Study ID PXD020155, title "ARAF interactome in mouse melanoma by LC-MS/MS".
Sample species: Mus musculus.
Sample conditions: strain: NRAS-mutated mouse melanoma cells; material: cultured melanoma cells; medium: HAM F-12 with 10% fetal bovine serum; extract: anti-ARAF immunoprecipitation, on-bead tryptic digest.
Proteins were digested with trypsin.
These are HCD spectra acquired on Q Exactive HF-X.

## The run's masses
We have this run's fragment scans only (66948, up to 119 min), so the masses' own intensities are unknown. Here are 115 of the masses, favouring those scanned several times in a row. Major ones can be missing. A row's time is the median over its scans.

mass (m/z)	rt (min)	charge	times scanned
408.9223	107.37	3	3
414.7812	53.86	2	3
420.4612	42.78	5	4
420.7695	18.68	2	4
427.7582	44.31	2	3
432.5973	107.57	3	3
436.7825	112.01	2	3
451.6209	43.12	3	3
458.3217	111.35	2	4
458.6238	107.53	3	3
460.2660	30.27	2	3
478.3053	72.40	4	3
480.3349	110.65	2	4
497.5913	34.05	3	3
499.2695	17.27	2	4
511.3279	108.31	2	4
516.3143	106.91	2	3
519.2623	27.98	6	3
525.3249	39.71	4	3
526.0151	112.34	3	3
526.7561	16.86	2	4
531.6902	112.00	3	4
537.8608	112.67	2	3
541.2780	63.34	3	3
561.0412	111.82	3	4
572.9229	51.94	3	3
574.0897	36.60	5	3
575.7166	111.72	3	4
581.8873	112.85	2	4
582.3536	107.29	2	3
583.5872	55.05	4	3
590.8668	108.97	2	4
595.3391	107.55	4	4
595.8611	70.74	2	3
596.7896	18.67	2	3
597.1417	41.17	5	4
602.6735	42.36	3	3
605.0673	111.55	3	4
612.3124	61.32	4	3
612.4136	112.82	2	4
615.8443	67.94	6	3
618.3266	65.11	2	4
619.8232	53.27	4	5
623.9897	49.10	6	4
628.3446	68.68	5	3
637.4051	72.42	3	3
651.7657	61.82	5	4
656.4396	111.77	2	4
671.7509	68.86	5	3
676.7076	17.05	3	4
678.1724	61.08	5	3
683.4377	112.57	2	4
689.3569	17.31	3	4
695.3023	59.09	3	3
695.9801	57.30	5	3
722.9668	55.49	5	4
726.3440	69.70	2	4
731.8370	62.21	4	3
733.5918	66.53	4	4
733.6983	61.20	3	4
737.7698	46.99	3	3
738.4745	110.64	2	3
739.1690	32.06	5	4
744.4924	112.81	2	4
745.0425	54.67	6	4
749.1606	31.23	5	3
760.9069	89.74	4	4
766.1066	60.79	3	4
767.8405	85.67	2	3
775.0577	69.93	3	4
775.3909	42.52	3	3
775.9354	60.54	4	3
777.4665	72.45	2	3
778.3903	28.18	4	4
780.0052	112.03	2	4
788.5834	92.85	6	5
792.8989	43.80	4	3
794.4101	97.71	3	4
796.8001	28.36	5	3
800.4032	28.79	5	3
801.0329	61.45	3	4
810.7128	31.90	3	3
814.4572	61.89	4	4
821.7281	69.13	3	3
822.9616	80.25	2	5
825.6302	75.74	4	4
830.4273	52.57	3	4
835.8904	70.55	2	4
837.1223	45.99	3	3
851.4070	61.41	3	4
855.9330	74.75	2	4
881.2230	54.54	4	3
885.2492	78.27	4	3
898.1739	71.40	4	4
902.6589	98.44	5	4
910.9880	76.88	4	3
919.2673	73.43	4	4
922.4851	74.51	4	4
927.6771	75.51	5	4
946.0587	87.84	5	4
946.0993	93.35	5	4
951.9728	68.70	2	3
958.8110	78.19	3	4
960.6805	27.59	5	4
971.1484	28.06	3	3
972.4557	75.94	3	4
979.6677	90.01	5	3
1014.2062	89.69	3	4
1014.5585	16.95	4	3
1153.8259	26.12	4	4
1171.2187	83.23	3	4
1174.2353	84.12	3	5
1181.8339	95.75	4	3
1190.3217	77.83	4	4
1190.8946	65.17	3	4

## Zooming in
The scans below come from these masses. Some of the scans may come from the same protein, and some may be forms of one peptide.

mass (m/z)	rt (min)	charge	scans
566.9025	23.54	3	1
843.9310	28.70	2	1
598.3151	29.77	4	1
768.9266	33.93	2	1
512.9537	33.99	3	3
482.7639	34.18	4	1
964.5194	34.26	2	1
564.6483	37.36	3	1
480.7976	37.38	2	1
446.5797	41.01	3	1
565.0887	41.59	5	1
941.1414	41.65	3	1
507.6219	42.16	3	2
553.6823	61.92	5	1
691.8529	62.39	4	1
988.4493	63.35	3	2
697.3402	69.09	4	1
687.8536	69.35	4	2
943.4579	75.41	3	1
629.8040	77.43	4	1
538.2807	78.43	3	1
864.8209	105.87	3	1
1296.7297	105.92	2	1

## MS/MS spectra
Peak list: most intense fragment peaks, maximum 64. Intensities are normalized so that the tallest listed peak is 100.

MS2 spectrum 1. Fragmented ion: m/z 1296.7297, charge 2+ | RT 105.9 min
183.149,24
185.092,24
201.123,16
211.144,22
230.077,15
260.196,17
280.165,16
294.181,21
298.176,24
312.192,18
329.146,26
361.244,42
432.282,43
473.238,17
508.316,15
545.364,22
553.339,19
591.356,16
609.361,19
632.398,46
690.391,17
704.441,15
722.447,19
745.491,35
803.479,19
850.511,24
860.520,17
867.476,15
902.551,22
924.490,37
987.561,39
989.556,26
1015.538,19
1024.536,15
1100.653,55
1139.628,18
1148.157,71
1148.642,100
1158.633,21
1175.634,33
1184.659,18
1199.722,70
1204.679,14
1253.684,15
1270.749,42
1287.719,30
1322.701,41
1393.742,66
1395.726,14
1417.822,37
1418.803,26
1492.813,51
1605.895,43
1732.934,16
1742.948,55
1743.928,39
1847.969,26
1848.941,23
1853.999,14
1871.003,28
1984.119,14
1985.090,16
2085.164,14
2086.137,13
Peak assignments:
  183.149 internal-PL-CO
  185.092 b2
  201.123 internal-IS
  211.144 internal-PL
  260.196 y2
  280.165 b3-H2O
  294.181 internal-PLT-H2O
  298.176 b3
  312.192 internal-PLT
  361.244 y3
  432.282 y4
  508.316 b5
  545.364 y5
  553.339 internal-PLTLQ
  591.356 b6-H2O
  609.361 b6
  632.398 y6
  690.391 internal-PLTLQH
  704.441 b7-H2O
  722.447 b7
  745.491 y7
  850.511 b8
  860.520 y8
  924.490 b16++
  987.561 b9
  989.556 y9
  1015.538 b18-H2O++
  1024.536 b18++
  1100.653 b10
  1139.628 y20-NH3++
  1148.157 y20++
  1158.633 b21-NH3++
  1175.634 y10
  1199.722 b11
  1204.679 y21++
  1270.749 b12
  1287.719 prec-H2O++
  1322.701 y11
  1393.742 y12
  1417.822 b13
  1492.813 y13
  1605.895 y14
  1732.934 b15
  1742.948 y15
  1847.969 b16
  1853.999 y16-NH3
  1871.003 y16
  1984.119 y17
  2085.164 y18
Candidates:
- SPLPLTLQHLVAFWEDISLATIK [almost certain]
Source protein: E3 ubiquitin-protein ligase MYCBP2 (Mycbp2, Q7TPH6)

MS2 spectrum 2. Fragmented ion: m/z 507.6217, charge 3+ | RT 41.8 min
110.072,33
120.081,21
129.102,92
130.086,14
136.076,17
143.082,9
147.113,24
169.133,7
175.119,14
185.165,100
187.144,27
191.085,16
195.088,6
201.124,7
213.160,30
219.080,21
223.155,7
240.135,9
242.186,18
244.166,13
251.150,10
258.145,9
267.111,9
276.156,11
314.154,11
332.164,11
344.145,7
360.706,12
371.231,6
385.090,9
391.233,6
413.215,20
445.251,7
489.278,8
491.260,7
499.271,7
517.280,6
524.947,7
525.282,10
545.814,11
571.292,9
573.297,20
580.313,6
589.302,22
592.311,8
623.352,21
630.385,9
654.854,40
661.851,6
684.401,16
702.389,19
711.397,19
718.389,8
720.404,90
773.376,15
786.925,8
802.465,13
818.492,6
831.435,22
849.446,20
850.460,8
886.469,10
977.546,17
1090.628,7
Peak assignments:
  110.072 H immonium
  129.102 y1-H2O
  130.086 y1-NH3
  147.113 y1
  185.165 a2
  191.085 internal-SM-CO
  201.124 internal-LS
  213.160 b2
  219.080 internal-SM
  223.155 internal-LH-CO
  242.186 internal-LK
  251.150 internal-LH
  258.145 y2-H2O
  267.111 internal-HE
  276.156 y2
  314.154 internal-LSM-H2O
  332.164 internal-LSM
  360.706 y6++
  371.231 internal-LKE
  413.215 y3
  445.251 internal-LSML
  489.278 y8++
  545.814 y9++
  623.352 y5
  654.854 y11++
  702.389 y6-H2O
  711.397 y12++
  720.404 y6
  831.435 y7-H2O
  849.446 y7
  977.546 y8
  1090.628 y9
Candidates:
- VLSMLKEPPLHEK [almost certain]
Source protein: E3 ubiquitin-protein ligase MYCBP2 (Mycbp2, Q7TPH6)

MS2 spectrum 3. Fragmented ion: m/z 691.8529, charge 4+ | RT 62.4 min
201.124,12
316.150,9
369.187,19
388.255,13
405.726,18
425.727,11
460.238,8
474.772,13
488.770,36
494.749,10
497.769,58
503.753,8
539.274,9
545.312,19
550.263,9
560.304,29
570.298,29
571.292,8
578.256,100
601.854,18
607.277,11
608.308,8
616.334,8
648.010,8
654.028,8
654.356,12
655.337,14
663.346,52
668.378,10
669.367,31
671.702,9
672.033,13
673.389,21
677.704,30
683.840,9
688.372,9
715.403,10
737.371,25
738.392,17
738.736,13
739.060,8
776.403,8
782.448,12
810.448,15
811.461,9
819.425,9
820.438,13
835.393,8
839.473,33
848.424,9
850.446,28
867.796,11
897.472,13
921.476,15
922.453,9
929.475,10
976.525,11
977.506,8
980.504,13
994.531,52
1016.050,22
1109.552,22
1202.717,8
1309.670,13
Peak assignments:
  369.187 b6++
  425.727 b7++
  460.238 b8-H2O++
  503.753 b9-H2O++
  539.274 b10-H2O++
  616.334 y6
  737.371 b6
  850.446 b7
  921.476 y9
  922.453 b16++
Candidates:
- NRHSLEISSALNM[Oxidation]FNIAPHGPDISK [about even]
Source protein: E3 ubiquitin-protein ligase MYCBP2 (Mycbp2, Q7TPH6), if the peptide is right
Apparently also in the isolation window: RTSPQVLGHILKPGTTESGALSLDPSHIGDLQK [z=5] - y3 388.255, y5 560.304, b5 570.298, b6 669.367, y6 673.389, b7 782.448, y7 810.448, b8 839.473, y8 897.472, b9 976.525, y9 994.531, y10 1109.552, y12 1309.670

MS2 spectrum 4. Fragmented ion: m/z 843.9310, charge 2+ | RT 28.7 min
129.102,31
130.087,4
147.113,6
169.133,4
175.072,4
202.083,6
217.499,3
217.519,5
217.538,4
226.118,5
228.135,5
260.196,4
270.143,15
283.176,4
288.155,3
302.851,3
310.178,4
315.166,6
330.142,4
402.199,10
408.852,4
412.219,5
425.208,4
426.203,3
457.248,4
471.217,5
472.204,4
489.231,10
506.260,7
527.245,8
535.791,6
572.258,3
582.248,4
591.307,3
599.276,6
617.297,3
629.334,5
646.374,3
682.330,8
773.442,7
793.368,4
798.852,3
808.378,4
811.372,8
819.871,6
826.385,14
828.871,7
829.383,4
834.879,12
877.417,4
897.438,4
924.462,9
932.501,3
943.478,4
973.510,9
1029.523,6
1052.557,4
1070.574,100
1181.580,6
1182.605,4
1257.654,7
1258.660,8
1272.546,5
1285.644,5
Peak assignments:
  129.102 y1-H2O
  130.087 y1-NH3
  147.113 y1
  175.072 b2
  202.083 internal-NS
  226.118 internal-QP
  228.135 internal-LN
  260.196 y2
  270.143 b3-H2O
  288.155 b3
  315.166 internal-SLN
  330.142 internal-NSQ
  402.199 b4
  471.217 b5-H2O
  472.204 b5-NH3
  489.231 b5
  535.791 y9++
  591.307 y10-NH3++
  599.276 b6-H2O
  617.297 b6
  646.374 y5
  973.510 y8
  1052.557 y9-H2O
  1070.574 y9
Candidates:
- SSLNSQPPTEEKEIK [almost certain]
Source protein: E3 ubiquitin-protein ligase MYCBP2 (Mycbp2, Q7TPH6)

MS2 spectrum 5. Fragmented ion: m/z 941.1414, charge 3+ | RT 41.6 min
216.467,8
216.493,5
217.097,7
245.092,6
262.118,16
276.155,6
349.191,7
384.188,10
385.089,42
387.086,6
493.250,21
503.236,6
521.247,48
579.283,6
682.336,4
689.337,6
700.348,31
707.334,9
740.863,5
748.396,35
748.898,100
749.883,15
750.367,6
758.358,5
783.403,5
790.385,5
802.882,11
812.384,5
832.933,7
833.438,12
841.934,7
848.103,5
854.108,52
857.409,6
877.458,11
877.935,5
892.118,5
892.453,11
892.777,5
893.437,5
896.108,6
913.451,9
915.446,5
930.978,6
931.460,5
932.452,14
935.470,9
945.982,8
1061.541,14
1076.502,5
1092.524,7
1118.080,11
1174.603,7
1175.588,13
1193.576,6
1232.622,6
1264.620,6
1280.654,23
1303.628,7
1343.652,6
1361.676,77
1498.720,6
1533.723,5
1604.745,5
Peak assignments:
  245.092 b2-NH3
  262.118 b2
  276.155 y2
  682.336 y6-H2O
  700.348 y6
  832.933 y15-H2O++
  833.438 y15-NH3++
  841.934 y15++
  854.108 y23+++
  877.458 y16++
  892.118 y24+++
  892.453 y24+++ isotope
  913.451 b8-H2O
  915.446 y8
  931.460 b8
  935.470 prec-NH3+++
  945.982 y17++
  1061.541 b19++
  1118.080 y20++
  1174.603 y21++
  1264.620 b23-H2O++
  1280.654 y23++
Candidates:
- FNPDLSKEHAPIRSSLNSQPPTEEK [highly likely]
Source protein: E3 ubiquitin-protein ligase MYCBP2 (Mycbp2, Q7TPH6)

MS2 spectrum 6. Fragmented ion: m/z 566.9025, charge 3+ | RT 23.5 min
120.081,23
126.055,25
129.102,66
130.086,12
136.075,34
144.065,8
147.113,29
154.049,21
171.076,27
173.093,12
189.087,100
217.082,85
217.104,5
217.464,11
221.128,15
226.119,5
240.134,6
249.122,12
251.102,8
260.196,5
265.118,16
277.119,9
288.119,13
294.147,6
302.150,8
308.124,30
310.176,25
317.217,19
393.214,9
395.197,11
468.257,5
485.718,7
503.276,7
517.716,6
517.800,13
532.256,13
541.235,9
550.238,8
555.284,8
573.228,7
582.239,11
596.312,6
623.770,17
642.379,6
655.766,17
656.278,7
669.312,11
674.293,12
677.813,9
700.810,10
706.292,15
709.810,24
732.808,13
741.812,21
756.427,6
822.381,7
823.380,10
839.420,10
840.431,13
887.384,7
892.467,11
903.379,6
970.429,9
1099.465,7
Peak assignments:
  120.081 F immonium
  129.102 y1-H2O
  130.086 y1-NH3
  147.113 y1
  173.093 internal-AT
  189.087 a2
  217.082 b2
  221.128 internal-TF-CO
  249.122 internal-TF
  277.119 y2-NH3
  288.119 b3
  294.147 y2
  395.197 y3
  468.257 y4-CH4SO
  485.718 y8-CH4SO++
  517.716 y8++
  532.256 y4
  550.238 y9-CH4SO++
  573.228 y9-H2O++
  582.239 y9++
  623.770 y10-CH4SO++
  655.766 y10++
  669.312 y5
  674.293 y11-CH4SO++
  706.292 y11++
  709.810 y12-CH4SO++
  732.808 y12-H2O++
  741.812 y12++
  887.384 y7
  1099.465 y9-CH4SO
Candidates:
- SEATFEM[Oxidation]SMHHTM[Oxidation]K [about even]
- SEATFEMSM[Oxidation]HHTM[Oxidation]K [about even]
Positional isomers that this scan does not fully resolve.
Source protein: E3 ubiquitin-protein ligase MYCBP2 (Mycbp2, Q7TPH6)

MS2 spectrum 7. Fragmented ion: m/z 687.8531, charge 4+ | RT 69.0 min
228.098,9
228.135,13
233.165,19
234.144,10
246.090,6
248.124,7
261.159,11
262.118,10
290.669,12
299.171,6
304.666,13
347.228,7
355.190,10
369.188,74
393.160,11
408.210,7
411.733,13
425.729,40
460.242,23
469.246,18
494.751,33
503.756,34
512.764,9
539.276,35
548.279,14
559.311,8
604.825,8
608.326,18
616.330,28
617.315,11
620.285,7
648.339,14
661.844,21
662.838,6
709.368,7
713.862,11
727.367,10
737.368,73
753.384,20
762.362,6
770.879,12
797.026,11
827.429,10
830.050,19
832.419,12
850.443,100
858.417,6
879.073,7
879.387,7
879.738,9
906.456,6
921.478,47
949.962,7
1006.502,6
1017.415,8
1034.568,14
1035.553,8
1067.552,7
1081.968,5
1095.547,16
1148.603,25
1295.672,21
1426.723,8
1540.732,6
Peak assignments:
  228.135 internal-LN
  234.144 y2
  246.090 internal-NM
  248.124 b4++
  262.118 internal-FN
  299.171 internal-ALN
  304.666 b5++
  347.228 y3
  369.188 b6++
  393.160 internal-NMF
  408.210 b3
  425.729 b7++
  460.242 b8-H2O++
  469.246 b8++
  503.756 b9-H2O++
  512.764 b9++
  539.276 b10-H2O++
  548.279 b10++
  559.311 y5
  604.825 b11++
  608.326 b5
  616.330 y6
  648.339 y12++
  661.844 b12++
  709.368 a6
  713.862 y13++
  727.367 b13++
  737.368 b6
  753.384 y7
  762.362 y14-NH3++
  770.879 y14++
  827.429 y15++
  832.419 y8-H2O
  850.443 b7
  906.456 y17++
  921.478 y9
  1006.502 y19++
  1034.568 y10
  1067.552 a10
  1095.547 b10
  1148.603 y11
  1295.672 y12
  1426.723 y13
Candidates:
- NRHSLEISSALNMFNIAPHGPDISK [almost certain]
Source protein: E3 ubiquitin-protein ligase MYCBP2 (Mycbp2, Q7TPH6)

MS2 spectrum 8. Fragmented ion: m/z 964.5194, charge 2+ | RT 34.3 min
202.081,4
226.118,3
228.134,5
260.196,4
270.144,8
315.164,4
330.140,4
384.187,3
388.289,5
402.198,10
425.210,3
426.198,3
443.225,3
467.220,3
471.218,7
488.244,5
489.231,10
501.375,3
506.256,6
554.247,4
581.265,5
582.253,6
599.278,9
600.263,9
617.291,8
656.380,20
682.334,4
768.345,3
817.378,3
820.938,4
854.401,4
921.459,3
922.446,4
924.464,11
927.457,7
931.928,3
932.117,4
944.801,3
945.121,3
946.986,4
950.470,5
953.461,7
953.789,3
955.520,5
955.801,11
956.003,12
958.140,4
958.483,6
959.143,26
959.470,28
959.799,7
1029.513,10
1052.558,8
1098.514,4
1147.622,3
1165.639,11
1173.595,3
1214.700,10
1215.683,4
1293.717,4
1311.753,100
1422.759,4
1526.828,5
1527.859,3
Against scan 4, the neutral mass is about 241.18 Da heavier. Shared peaks include scan 4's b4, b5, b6 and y2. Moved by the same mass, divided by the ion's charge: that scan's y1 to 388.289 (y3 here), y8 to 1214.700 (y10 here), y9 to 1311.753 (y11 here), y9++ to 656.380 (y11++ here).
Peak assignments:
  202.081 internal-NS
  226.118 internal-QP
  228.134 internal-LN
  260.196 y2
  270.144 b3-H2O
  315.164 internal-SLN
  330.140 internal-NSQ
  384.187 b4-H2O
  388.289 y3
  402.198 b4
  443.225 internal-LNSQ
  471.218 b5-H2O
  489.231 b5
  501.375 y4
  554.247 internal-PPTEE
  599.278 b6-H2O
  600.263 b6-NH3
  617.291 b6
  656.380 y11++
  820.938 y14++
  955.520 prec-H2O++
  956.003 prec-NH3++
  1214.700 y10
  1293.717 y11-H2O
  1311.753 y11
  1422.759 y12-NH3
  1526.828 y13
Candidates:
- SSLNSQPPTEEKEIKLK [almost certain]
Source protein: E3 ubiquitin-protein ligase MYCBP2 (Mycbp2, Q7TPH6)

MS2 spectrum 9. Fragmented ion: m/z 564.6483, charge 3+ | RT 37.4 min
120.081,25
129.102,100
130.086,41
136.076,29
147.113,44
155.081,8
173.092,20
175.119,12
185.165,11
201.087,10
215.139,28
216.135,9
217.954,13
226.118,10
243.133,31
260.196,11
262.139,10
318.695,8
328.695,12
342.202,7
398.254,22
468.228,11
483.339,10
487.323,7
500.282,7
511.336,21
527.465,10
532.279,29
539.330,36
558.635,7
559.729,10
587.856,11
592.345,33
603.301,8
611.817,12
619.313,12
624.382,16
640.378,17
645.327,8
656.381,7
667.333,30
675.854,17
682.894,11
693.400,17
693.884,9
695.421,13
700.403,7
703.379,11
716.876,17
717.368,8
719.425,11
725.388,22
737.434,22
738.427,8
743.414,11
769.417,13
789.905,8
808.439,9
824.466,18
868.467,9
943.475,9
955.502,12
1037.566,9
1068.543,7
Peak assignments:
  129.102 y1-H2O
  130.086 y1-NH3
  147.113 y1
  260.196 y2
  318.695 b6++
  487.323 y4
  511.336 a5
  539.330 b5
  558.635 prec-H2O+++
  603.301 b11++
  624.382 y5
  667.333 b12++
  695.421 y6
  716.876 b13++
  719.425 b7-H2O
  737.434 b7
  824.466 y7
  868.467 b8
  955.502 y8
  1068.543 b10
Candidates:
- TPRALPTMEAHQVIK [almost certain]
Source protein: E3 ubiquitin-protein ligase MYCBP2 (Mycbp2, Q7TPH6)

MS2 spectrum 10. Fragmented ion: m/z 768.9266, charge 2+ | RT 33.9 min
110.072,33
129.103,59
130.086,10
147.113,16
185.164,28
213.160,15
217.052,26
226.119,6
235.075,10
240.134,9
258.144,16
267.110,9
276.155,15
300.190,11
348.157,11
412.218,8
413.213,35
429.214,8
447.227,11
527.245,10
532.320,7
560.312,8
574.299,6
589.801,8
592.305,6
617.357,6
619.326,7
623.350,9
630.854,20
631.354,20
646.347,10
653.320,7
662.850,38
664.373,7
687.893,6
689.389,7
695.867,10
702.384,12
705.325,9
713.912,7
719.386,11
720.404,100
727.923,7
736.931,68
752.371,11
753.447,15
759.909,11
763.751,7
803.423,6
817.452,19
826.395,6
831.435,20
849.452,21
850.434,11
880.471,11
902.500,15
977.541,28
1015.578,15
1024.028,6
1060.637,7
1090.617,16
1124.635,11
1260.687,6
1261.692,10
Compared with scan 2, the neutral mass is about 16.00 Da heavier. Shared peaks include scan 2's y1, y2, y3, y5, y6, y7, y8 and y9. Moved by the same mass, divided by the ion's charge: scan 2's y11++ to 662.850, y12++ to 719.386.
Peak assignments:
  110.072 H immonium
  129.103 y1-H2O
  130.086 y1-NH3
  147.113 y1
  185.164 a2
  213.160 b2
  235.075 internal-SM[Oxidation]
  258.144 y2-H2O
  267.110 internal-HE
  276.155 y2
  300.190 b3
  348.157 internal-LSM[Oxidation]
  413.213 y3
  429.214 b4-H2O
  447.227 b4
  560.312 b5
  574.299 internal-PPLHE
  619.326 y10++
  623.350 y5
  630.854 y11-CH4SO++
  631.354 b11++
  662.850 y11++
  695.867 b12++
  702.384 y6-H2O
  719.386 y12++
  720.404 y6
  736.931 prec-CH4SO++
  753.447 b7-CH4SO
  759.909 prec-H2O++
  817.452 b7
  831.435 y7-H2O
  849.452 y7
  977.541 y8
  1060.637 b10-CH4SO
  1090.617 y9
  1124.635 b10
  1260.687 y11-CH4SO
  1261.692 b11
Candidates:
- VLSM[Oxidation]LKEPPLHEK [almost certain]
Source protein: E3 ubiquitin-protein ligase MYCBP2 (Mycbp2, Q7TPH6)

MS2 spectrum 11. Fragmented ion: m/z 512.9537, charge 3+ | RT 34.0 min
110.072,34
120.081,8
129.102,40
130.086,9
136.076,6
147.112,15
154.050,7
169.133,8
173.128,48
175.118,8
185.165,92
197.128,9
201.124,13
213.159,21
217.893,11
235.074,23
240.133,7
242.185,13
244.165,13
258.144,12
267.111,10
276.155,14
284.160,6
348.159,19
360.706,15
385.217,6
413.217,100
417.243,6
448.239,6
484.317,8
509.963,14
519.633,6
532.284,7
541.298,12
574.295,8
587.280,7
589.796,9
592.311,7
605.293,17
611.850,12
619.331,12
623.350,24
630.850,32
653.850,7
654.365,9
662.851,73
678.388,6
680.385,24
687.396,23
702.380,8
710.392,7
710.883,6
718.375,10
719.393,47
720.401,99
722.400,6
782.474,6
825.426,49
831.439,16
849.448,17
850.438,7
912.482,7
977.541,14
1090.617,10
Same neutral mass as scan 10, in a different charge state and at about the same time. Recurring here: scan 10's y5, y6, y7, y8, y9, y10++, y11++ and y12++.
Peak assignments:
  110.072 H immonium
  129.102 y1-H2O
  130.086 y1-NH3
  147.112 y1
  173.128 internal-LS-CO
  185.165 a2
  201.124 internal-LS
  213.159 b2
  235.074 internal-SM[Oxidation]
  242.185 internal-LK
  258.144 y2-H2O
  267.111 internal-HE
  276.155 y2
  348.159 internal-LSM[Oxidation]
  360.706 y6++
  413.217 y3
  574.295 internal-PPLHE
  619.331 y10++
  623.350 y5
  630.850 y11-CH4SO++
  653.850 y11-H2O++
  662.851 y11++
  687.396 y12-CH4SO++
  710.392 y12-H2O++
  710.883 y12-NH3++
  719.393 y12++
  720.401 y6
  831.439 y7-H2O
  849.448 y7
  977.541 y8
  1090.617 y9
Candidates:
- VLSM[Oxidation]LKEPPLHEK [almost certain]
Source protein: E3 ubiquitin-protein ligase MYCBP2 (Mycbp2, Q7TPH6)

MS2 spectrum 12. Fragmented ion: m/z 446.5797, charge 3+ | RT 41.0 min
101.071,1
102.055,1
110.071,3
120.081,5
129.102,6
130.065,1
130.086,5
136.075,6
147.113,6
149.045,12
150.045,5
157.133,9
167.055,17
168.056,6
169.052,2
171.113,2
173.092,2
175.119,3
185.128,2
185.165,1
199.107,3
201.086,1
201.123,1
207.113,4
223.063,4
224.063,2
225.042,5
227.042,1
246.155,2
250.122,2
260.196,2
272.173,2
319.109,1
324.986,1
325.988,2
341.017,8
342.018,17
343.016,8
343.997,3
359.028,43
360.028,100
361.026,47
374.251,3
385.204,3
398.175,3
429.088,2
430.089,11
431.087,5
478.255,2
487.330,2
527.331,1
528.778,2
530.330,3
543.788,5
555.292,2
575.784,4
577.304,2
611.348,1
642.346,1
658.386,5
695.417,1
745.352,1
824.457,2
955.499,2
Compared with scan 9, the neutral mass is about 354.21 Da lighter. Recurring here: scan 9's y1, y2, y6, y7 and y8. Moved by the same mass: scan 9's b5 to 185.128 (b2 here).
Peak assignments:
  101.071 Q immonium
  102.055 E immonium
  110.071 H immonium
  129.102 y1-H2O
  130.086 y1-NH3
  147.113 y1
  157.133 a2
  185.128 b2
  260.196 y2
  385.204 y10+++
  478.255 y8++
  528.778 y9++
  577.304 y10++
  695.417 y6
  824.457 y7
  955.499 y8
Candidates:
- ALPTMEAHQVIK [highly likely]
Source protein: E3 ubiquitin-protein ligase MYCBP2 (Mycbp2, Q7TPH6)

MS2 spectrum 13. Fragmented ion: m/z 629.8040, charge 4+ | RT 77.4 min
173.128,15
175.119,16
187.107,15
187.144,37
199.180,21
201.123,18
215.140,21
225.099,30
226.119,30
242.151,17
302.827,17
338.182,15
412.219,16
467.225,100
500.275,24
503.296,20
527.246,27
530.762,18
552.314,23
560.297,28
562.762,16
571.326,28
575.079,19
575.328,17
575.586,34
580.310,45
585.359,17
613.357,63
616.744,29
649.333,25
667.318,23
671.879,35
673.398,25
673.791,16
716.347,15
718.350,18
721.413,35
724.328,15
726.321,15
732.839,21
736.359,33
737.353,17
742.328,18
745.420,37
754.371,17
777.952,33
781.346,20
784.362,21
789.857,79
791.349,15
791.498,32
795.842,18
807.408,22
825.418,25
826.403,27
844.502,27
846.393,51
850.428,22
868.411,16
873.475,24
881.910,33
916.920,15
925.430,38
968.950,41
Peak assignments:
  225.099 b2
  338.182 b3
  467.225 b4
  552.314 a5
  580.310 b5
  649.333 b6-H2O
  667.318 y12++
  724.328 y13-NH3++
  732.839 y13++
  736.359 b7-H2O
  754.371 b7
  781.346 y14-NH3++
  789.857 y14++
  791.349 y7
  807.408 b8-H2O
  825.418 b8
  846.393 y15++
  881.910 y16++
  916.920 y17-NH3++
  925.430 y17++
  968.950 y18++
Candidates:
- HSLEISSALNMFNIAPHGPDISK with a calcium ion in place of two protons (+37.947 Da); the site is not settled [highly likely]
Source protein: E3 ubiquitin-protein ligase MYCBP2 (Mycbp2, Q7TPH6)

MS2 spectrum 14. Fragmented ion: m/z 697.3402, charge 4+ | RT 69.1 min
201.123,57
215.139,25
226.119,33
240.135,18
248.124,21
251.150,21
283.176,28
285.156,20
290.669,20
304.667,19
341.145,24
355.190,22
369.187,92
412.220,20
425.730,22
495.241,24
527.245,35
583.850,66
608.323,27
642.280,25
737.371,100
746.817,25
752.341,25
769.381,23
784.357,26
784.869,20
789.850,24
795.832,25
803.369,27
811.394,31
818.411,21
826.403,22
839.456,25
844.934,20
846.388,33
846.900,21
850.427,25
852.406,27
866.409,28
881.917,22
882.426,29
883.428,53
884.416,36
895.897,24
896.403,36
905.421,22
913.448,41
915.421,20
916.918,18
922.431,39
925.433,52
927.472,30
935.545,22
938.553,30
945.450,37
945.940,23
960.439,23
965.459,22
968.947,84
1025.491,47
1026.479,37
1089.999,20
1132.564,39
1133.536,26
Peak assignments:
  248.124 b4++
  304.667 b5++
  369.187 b6++
  425.730 b7++
  495.241 b4
  608.323 b5
  737.371 b6
  789.850 y14++
  846.388 y15++
  881.917 y16++
  882.426 y16++ isotope
  916.918 y17-NH3++
  925.433 y17++
  960.439 y18-NH3++
  968.947 y18++
  1025.491 y19++
  1089.999 y20++
Candidates:
- NRHSLEISSALNMFNIAPHGPDISK plus a calcium ion in place of two protons (+37.947 Da), site not determined [about even]
Source protein: E3 ubiquitin-protein ligase MYCBP2 (Mycbp2, Q7TPH6), if the peptide is right

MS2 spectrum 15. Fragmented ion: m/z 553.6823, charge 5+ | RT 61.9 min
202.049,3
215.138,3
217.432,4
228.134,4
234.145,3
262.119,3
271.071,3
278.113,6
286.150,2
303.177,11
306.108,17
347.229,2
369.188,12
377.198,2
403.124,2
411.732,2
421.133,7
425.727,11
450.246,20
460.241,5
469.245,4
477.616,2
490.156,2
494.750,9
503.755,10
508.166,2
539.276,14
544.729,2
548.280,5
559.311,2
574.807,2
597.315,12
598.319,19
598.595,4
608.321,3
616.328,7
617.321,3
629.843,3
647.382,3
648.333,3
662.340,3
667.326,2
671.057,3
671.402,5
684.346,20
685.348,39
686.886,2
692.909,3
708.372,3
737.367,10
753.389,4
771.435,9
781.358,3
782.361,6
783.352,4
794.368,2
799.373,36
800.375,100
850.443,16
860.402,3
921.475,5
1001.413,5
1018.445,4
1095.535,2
Against scan 7, this peptide measures about 15.99 Da heavier. Shared peaks include scan 7's b10++, y2, y3, y5, y6, y7, y9 and y12++.
Peak assignments:
  228.134 internal-LN
  234.145 y2
  262.119 internal-FN
  347.229 y3
  369.188 b6++
  377.198 y7++
  425.727 b7++
  460.241 b8-H2O++
  469.245 b8++
  503.755 b9-H2O++
  539.276 b10-H2O++
  548.280 b10++
  559.311 y5
  574.807 y11++
  598.319 y6-H2O
  608.321 b5
  616.328 y6
  648.333 y12++
  737.367 b6
  753.389 y7
  800.375 b14-NH3++
  850.443 b7
  921.475 y9
  1095.535 b10
Candidates:
- NRHSLEISSALNM[Oxidation]FNIAPHGPDISK [almost certain]
Source protein: E3 ubiquitin-protein ligase MYCBP2 (Mycbp2, Q7TPH6)

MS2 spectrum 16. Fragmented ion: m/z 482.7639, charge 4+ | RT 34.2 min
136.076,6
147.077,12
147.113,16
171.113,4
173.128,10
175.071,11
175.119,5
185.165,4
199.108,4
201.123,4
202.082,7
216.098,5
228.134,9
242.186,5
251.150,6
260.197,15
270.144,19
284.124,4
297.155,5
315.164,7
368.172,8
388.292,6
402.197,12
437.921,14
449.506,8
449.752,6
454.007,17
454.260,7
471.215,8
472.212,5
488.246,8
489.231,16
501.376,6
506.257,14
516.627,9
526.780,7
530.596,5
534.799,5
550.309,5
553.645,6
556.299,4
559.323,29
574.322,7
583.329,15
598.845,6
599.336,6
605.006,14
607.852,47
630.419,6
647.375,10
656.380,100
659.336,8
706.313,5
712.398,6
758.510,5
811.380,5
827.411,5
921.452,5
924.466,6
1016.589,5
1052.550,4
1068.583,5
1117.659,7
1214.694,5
The same neutral mass as scan 8, at another charge and at about the same time. Shared peaks include scan 8's b4, b5, y2, y3, y4, y10 and y11++.
Peak assignments:
  147.077 a2
  147.113 y1
  171.113 internal-PT-CO
  173.128 internal-SL-CO
  175.071 b2
  199.108 internal-PT
  201.123 internal-SL
  202.082 internal-NS
  216.098 internal-SQ
  228.134 internal-LN
  242.186 y2-H2O
  260.197 y2
  270.144 b3-H2O
  297.155 internal-SLN-H2O
  315.164 internal-SLN
  388.292 y3
  402.197 b4
  437.921 y11+++
  471.215 b5-H2O
  489.231 b5
  501.376 y4
  559.323 y9++
  598.845 y10-H2O++
  599.336 y10-NH3++
  607.852 y10++
  630.419 y5
  647.375 y11-H2O++
  656.380 y11++
  758.510 y6
  1016.589 y8
  1214.694 y10
Candidates:
- SSLNSQPPTEEKEIKLK [almost certain]
Source protein: E3 ubiquitin-protein ligase MYCBP2 (Mycbp2, Q7TPH6)

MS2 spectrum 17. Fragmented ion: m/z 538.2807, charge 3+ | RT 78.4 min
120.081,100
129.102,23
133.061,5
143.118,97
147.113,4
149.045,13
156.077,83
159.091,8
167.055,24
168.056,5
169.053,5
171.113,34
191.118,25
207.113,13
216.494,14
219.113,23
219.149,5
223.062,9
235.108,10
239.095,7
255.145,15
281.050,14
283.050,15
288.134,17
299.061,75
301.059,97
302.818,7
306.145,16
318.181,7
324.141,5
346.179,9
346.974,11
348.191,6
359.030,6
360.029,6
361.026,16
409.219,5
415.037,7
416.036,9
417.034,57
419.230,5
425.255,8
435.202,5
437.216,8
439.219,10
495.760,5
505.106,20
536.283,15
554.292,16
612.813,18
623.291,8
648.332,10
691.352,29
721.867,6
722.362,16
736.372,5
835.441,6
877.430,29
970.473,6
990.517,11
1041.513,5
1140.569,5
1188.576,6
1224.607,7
Peak assignments:
  120.081 F immonium
  143.118 a2
  156.077 y1
  159.091 W immonium
  171.113 b2
  191.118 internal-FA-CO
  207.113 internal-SF-CO
  219.113 internal-FA
  235.108 internal-SF
  255.145 y2
  288.134 internal-FAS-H2O
  306.145 internal-FAS
  318.181 b3
  346.179 y6++
  348.191 internal-SFL
  419.230 internal-ASFL
  425.255 y4
  437.216 internal-HEGI
  439.219 y7++
  495.760 y8++
  536.283 y5-H2O
  554.292 y5
  612.813 y10++
  648.332 y11++
  691.352 y6
  721.867 y12++
  877.430 y7
  990.517 y8
  1188.576 b10
  1224.607 y10
Candidates:
- AVFASFLWHEGIVH [almost certain]
Source protein: E3 ubiquitin-protein ligase MYCBP2 (Mycbp2, Q7TPH6)

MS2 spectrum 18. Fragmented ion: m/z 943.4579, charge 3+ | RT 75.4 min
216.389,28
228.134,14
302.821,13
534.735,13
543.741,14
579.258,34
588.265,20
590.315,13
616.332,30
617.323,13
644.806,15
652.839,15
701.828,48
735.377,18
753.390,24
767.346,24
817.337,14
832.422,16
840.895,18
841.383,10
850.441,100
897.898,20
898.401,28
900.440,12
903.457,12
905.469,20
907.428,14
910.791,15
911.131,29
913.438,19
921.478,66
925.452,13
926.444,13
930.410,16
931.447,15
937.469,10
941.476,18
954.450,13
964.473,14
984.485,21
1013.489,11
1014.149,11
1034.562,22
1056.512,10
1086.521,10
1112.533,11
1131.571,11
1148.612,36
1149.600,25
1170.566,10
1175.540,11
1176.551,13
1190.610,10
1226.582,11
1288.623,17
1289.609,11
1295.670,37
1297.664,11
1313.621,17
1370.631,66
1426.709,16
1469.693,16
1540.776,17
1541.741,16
Peak assignments: nothing assigned
Candidates: unassigned

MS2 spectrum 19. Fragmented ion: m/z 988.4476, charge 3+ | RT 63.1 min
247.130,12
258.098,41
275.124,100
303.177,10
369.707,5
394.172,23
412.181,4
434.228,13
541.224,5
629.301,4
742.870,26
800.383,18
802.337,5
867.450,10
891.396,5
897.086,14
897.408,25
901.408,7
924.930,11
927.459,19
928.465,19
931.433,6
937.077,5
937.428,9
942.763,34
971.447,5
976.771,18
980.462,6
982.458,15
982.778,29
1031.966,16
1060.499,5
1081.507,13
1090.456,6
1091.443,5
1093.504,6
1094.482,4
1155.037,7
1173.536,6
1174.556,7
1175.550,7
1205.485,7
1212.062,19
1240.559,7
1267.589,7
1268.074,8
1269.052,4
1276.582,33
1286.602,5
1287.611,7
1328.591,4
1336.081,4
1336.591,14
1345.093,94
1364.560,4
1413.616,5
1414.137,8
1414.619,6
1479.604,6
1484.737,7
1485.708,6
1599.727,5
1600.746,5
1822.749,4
Peak assignments:
  247.130 a2
  275.124 b2
  369.707 y5++
  394.172 b3-H2O
  412.181 b3
  434.228 y6++
  541.224 b4
  629.301 y9++
  742.870 y11++
  800.383 y12++
  802.337 b6
  867.450 y6
  901.408 b7
  942.763 y22+++
  982.458 y7
  982.778 prec-NH3+++
  1031.966 y16++
  1081.507 y17++
  1093.504 y8-NH3
  1155.037 y18++
  1212.062 y19++
  1240.559 y9-NH3
  1267.589 y20-H2O++
  1268.074 y20-NH3++
  1276.582 y20++
  1336.081 y21-H2O++
  1336.591 y21-NH3++
  1345.093 y21++
  1364.560 b11
  1413.616 y22++
  1479.604 b12
  1484.737 y11
  1599.727 y12
Candidates:
- HHHENFVGYQDDNLFQDEMRYLR [almost certain]
Source protein: E3 ubiquitin-protein ligase MYCBP2 (Mycbp2, Q7TPH6)

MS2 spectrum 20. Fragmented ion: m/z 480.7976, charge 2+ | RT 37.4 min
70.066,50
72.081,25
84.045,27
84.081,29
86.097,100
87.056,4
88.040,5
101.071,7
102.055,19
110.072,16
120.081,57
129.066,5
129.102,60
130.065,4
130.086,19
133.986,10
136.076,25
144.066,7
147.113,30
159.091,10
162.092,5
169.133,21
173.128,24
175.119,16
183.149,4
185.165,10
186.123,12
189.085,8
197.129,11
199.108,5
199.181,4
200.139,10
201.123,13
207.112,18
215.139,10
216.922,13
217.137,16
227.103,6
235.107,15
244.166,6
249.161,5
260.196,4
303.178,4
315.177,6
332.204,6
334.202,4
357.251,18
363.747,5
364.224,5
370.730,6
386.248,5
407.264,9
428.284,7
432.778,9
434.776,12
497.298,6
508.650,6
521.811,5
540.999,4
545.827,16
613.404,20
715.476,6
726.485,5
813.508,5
Peak assignments:
  70.066 P immonium
  84.081 K-NH3 immonium
  86.097 L/I immonium
  120.081 F immonium
  129.102 y1-H2O
  130.086 y1-NH3
  147.113 y1
  207.112 a2
  235.107 b2
  260.196 y2
  357.251 y3
  363.747 y7++
  407.264 y8++
  428.284 y4
  613.404 y6
  726.485 y7
  813.508 y8
Candidates:
- FSIGKAPLK [almost certain]
Source protein: E3 ubiquitin-protein ligase MYCBP2 (Mycbp2, Q7TPH6)

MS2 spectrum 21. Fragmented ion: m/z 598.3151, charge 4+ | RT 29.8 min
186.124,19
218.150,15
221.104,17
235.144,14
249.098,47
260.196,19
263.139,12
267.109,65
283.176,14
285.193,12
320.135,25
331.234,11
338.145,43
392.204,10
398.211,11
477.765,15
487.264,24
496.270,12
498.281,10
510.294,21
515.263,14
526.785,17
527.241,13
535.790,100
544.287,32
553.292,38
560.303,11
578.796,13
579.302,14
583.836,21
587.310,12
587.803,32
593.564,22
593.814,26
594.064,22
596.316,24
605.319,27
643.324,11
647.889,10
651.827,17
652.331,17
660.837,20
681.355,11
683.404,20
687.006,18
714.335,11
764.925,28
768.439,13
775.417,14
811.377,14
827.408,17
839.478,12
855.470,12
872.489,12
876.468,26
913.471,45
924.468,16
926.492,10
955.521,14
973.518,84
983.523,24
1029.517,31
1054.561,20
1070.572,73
Relative to scan 4, this peptide measures about 703.38 Da heavier. Recurring here: scan 4's y2, y8, y9 and y9++.
Peak assignments:
  249.098 b2-H2O
  260.196 y2
  267.109 b2
  320.135 b3-H2O
  338.145 b3
  398.211 b11+++
  487.264 y8++
  496.270 b9++
  526.785 y9-H2O++
  535.790 y9++
  544.287 b10-H2O++
  553.292 b10++
  587.803 b11-H2O++
  593.814 prec-H2O++++
  594.064 prec-H2O++++ isotope
  651.827 b12-H2O++
  652.331 b12-H2O++ isotope
  660.837 b12++
  714.335 internal-PTEEKE
  775.417 y6
  876.468 y7
  913.471 y16-NH3++
  973.518 y8
  1070.572 y9
Candidates:
- EHAPIRSSLNSQPPTEEKEIK [almost certain]
Source protein: E3 ubiquitin-protein ligase MYCBP2 (Mycbp2, Q7TPH6)

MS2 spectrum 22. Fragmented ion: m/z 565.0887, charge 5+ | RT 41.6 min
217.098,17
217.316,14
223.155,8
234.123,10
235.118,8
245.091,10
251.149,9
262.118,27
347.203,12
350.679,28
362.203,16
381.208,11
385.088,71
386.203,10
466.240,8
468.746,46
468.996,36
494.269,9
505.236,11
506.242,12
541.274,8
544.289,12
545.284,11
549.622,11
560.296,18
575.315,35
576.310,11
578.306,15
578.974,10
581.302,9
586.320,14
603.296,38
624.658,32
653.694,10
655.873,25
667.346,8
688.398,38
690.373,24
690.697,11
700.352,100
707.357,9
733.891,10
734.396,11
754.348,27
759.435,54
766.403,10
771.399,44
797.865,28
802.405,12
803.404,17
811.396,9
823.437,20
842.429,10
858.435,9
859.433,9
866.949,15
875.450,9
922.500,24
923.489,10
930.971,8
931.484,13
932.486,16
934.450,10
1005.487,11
Peak assignments:
  234.123 a2
  245.091 b2-NH3
  262.118 b2
  350.679 y6++
  466.240 internal-KEHA
  506.242 y4
  603.296 y5
  700.352 y6
  802.405 b7
Candidates:
- FNPDLSKEHAPIRSSLNSQPPTEEK [about even]
Source protein: E3 ubiquitin-protein ligase MYCBP2 (Mycbp2, Q7TPH6), if the peptide is right

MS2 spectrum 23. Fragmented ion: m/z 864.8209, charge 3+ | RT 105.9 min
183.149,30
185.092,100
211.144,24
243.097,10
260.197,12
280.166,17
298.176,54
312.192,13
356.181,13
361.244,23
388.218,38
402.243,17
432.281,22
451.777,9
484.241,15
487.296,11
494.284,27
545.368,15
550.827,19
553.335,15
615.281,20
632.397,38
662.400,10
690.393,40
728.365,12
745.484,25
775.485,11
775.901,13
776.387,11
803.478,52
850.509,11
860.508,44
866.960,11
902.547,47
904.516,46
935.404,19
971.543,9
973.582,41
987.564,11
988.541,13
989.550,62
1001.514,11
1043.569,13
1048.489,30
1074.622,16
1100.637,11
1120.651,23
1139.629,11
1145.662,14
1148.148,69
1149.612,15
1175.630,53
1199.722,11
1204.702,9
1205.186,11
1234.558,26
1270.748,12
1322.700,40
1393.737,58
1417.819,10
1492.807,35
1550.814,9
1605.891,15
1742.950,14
Same neutral mass as scan 1, at another charge and at about the same time. The peaks in common include scan 1's y9, y10, y11, y12, y13, y14, y15 and y20++.
Peak assignments:
  183.149 internal-PL-CO
  185.092 b2
  211.144 internal-PL
  260.197 y2
  280.166 b3-H2O
  298.176 b3
  312.192 internal-PLT
  361.244 y3
  432.281 y4
  494.284 b9++
  545.368 y5
  550.827 b10++
  553.335 internal-PLTLQ
  632.397 y6
  690.393 internal-PLTLQH
  745.484 y7
  850.509 b8
  860.508 y8
  971.543 y9-H2O
  987.564 b9
  989.550 y9
  1100.637 b10
  1139.629 y20-NH3++
  1148.148 y20++
  1175.630 y10
  1199.722 b11
  1270.748 b12
  1322.700 y11
  1393.737 y12
  1417.819 b13
  1492.807 y13
  1605.891 y14
  1742.950 y15
Candidates:
- SPLPLTLQHLVAFWEDISLATIK [almost certain]
Source protein: E3 ubiquitin-protein ligase MYCBP2 (Mycbp2, Q7TPH6)

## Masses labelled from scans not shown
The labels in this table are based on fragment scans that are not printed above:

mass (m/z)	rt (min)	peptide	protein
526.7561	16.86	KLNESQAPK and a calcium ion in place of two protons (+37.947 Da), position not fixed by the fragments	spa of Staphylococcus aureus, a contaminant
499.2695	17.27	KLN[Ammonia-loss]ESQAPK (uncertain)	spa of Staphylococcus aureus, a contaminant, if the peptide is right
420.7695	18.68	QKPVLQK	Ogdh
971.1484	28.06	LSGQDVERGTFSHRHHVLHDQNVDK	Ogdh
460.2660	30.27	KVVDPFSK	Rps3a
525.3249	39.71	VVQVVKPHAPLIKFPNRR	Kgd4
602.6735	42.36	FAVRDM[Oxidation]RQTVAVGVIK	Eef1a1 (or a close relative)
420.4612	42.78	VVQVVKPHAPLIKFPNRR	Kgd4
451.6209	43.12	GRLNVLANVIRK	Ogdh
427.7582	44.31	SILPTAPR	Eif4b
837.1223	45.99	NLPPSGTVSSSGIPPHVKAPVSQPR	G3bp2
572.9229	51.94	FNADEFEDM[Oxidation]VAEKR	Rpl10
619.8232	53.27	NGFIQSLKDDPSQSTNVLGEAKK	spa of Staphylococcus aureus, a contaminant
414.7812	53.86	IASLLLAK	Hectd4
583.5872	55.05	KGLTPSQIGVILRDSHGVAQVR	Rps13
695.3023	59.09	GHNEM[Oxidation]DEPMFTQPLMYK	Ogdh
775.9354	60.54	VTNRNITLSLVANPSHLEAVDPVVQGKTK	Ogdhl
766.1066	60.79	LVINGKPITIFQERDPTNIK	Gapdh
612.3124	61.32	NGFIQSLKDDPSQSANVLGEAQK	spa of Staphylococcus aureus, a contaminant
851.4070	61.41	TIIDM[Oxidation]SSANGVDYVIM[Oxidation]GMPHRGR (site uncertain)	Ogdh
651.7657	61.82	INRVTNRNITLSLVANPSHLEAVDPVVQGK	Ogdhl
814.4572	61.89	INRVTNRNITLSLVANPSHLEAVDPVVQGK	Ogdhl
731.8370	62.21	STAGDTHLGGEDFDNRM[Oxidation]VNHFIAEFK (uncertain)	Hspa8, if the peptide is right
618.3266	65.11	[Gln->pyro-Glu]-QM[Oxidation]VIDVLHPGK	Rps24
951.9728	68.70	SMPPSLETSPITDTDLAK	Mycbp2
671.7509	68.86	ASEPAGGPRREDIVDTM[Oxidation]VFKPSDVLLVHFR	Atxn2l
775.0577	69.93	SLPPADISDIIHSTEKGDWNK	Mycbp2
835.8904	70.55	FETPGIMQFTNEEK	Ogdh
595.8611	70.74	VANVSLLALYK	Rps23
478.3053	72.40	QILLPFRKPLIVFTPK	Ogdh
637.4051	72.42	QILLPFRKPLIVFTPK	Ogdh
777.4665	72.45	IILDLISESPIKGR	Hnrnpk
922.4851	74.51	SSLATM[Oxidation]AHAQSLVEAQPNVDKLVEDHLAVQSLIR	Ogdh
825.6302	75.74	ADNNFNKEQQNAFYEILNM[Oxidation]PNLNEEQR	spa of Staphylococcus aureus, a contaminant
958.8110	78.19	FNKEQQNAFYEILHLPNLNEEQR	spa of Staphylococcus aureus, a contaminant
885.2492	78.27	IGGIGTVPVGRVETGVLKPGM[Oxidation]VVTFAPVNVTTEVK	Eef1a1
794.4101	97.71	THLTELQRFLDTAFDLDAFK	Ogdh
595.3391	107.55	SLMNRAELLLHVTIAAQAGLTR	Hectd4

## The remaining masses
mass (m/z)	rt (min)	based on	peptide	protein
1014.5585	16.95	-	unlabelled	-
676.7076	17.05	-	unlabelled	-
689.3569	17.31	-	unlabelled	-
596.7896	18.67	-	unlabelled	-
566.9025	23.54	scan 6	SEATFEM[Oxidation]SMHHTM[Oxidation]K (site uncertain)	Mycbp2
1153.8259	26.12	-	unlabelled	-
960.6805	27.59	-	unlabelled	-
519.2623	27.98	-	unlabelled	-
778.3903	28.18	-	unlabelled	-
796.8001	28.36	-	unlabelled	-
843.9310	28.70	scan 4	SSLNSQPPTEEKEIK	Mycbp2
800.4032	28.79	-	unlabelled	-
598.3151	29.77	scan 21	EHAPIRSSLNSQPPTEEKEIK	Mycbp2
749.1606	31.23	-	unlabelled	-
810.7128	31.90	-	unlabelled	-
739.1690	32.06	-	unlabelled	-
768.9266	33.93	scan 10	VLSM[Oxidation]LKEPPLHEK	Mycbp2
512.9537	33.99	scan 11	VLSM[Oxidation]LKEPPLHEK	Mycbp2
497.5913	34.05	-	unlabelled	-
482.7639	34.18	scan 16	SSLNSQPPTEEKEIKLK	Mycbp2
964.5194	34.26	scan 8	SSLNSQPPTEEKEIKLK	Mycbp2
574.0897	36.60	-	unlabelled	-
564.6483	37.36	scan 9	TPRALPTMEAHQVIK	Mycbp2
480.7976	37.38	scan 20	FSIGKAPLK	Mycbp2
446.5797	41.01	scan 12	ALPTMEAHQVIK	Mycbp2
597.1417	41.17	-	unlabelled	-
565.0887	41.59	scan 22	FNPDLSKEHAPIRSSLNSQPPTEEK (uncertain)	Mycbp2, if the peptide is right
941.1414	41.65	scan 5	FNPDLSKEHAPIRSSLNSQPPTEEK	Mycbp2
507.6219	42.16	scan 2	VLSMLKEPPLHEK	Mycbp2
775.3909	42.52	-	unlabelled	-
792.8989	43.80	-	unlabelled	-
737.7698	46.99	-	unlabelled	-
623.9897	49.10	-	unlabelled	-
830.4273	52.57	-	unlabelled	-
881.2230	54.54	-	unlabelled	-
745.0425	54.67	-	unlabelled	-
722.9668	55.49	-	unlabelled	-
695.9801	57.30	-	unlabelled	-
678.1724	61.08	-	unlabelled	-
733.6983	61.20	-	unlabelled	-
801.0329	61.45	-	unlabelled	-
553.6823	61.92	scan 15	NRHSLEISSALNM[Oxidation]FNIAPHGPDISK	Mycbp2
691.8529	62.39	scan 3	NRHSLEISSALNM[Oxidation]FNIAPHGPDISK (uncertain)	Mycbp2, if the peptide is right
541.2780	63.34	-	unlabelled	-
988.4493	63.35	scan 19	HHHENFVGYQDDNLFQDEMRYLR	Mycbp2
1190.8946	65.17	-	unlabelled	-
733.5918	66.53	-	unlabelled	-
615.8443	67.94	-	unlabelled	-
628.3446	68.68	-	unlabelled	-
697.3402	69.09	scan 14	NRHSLEISSALNMFNIAPHGPDISK with a calcium ion in place of two protons (+37.947 Da) (unlocalised) (only a guess)	Mycbp2, if the peptide is right
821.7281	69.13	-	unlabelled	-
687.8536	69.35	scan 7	NRHSLEISSALNMFNIAPHGPDISK	Mycbp2
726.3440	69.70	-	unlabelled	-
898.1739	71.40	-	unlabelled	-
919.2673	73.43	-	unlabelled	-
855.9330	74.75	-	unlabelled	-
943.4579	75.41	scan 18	unlabelled	-
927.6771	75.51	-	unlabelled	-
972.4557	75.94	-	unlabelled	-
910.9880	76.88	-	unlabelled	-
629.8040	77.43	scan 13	HSLEISSALNMFNIAPHGPDISK and a calcium ion in place of two protons (+37.947 Da), position not fixed by the fragments	Mycbp2
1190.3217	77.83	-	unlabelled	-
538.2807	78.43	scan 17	AVFASFLWHEGIVH	Mycbp2
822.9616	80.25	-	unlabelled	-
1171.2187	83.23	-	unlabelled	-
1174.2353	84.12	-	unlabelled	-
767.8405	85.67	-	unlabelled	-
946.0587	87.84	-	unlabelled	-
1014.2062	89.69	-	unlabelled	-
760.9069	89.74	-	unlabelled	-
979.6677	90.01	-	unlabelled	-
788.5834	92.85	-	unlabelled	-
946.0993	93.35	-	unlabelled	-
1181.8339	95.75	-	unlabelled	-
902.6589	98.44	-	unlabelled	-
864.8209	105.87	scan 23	SPLPLTLQHLVAFWEDISLATIK	Mycbp2
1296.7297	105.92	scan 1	SPLPLTLQHLVAFWEDISLATIK	Mycbp2
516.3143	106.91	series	probably an ethoxylated polymer, in a series with steps of C2H4O	-
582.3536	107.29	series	probably an ethoxylated polymer, in a series with steps of C2H4O	-
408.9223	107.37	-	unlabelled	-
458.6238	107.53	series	probably an ethoxylated polymer, in a series with steps of C2H4O	-
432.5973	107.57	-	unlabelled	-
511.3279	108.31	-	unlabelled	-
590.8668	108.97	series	probably an ethoxylated polymer, in a series with steps of C2H4O	-
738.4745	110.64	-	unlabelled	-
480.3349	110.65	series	probably an ethoxylated polymer, in a series with steps of C2H4O	-
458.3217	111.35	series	probably an ethoxylated polymer, in a series with steps of C2H4O	-
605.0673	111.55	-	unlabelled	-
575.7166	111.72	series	probably an ethoxylated polymer, in a series with steps of C2H4O	-
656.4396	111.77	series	probably an ethoxylated polymer, in a series with steps of C2H4O	-
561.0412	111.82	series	probably an ethoxylated polymer, in a series with steps of C2H4O	-
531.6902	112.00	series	probably an ethoxylated polymer, in a series with steps of C2H4O	-
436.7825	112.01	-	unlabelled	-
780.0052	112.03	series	probably an ethoxylated polymer, in a series with steps of C2H4O	-
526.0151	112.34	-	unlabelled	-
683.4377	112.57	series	probably an ethoxylated polymer, in a series with steps of C2H4O	-
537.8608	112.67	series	probably an ethoxylated polymer, in a series with steps of C2H4O	-
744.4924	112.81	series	probably an ethoxylated polymer, in a series with steps of C2H4O	-
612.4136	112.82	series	probably an ethoxylated polymer, in a series with steps of C2H4O	-
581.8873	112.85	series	probably an ethoxylated polymer, in a series with steps of C2H4O	-

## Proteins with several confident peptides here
- Scans 1, 2, 4, 5, 6, 7, 8, 9, 10, 11, 12, 13, 15, 16, 17, 19, 20, 21 and 23: 14 peptides of E3 ubiquitin-protein ligase MYCBP2 (Mycbp2, Q7TPH6). These scans cover residues 3041-3049, 3105-3118, 3129-3183, 3192-3204, 3210-3223, 3226-3248, 3403-3417 and 3473-3495 of its 4749 residues. Scans 3, 14 and 22 may belong here too.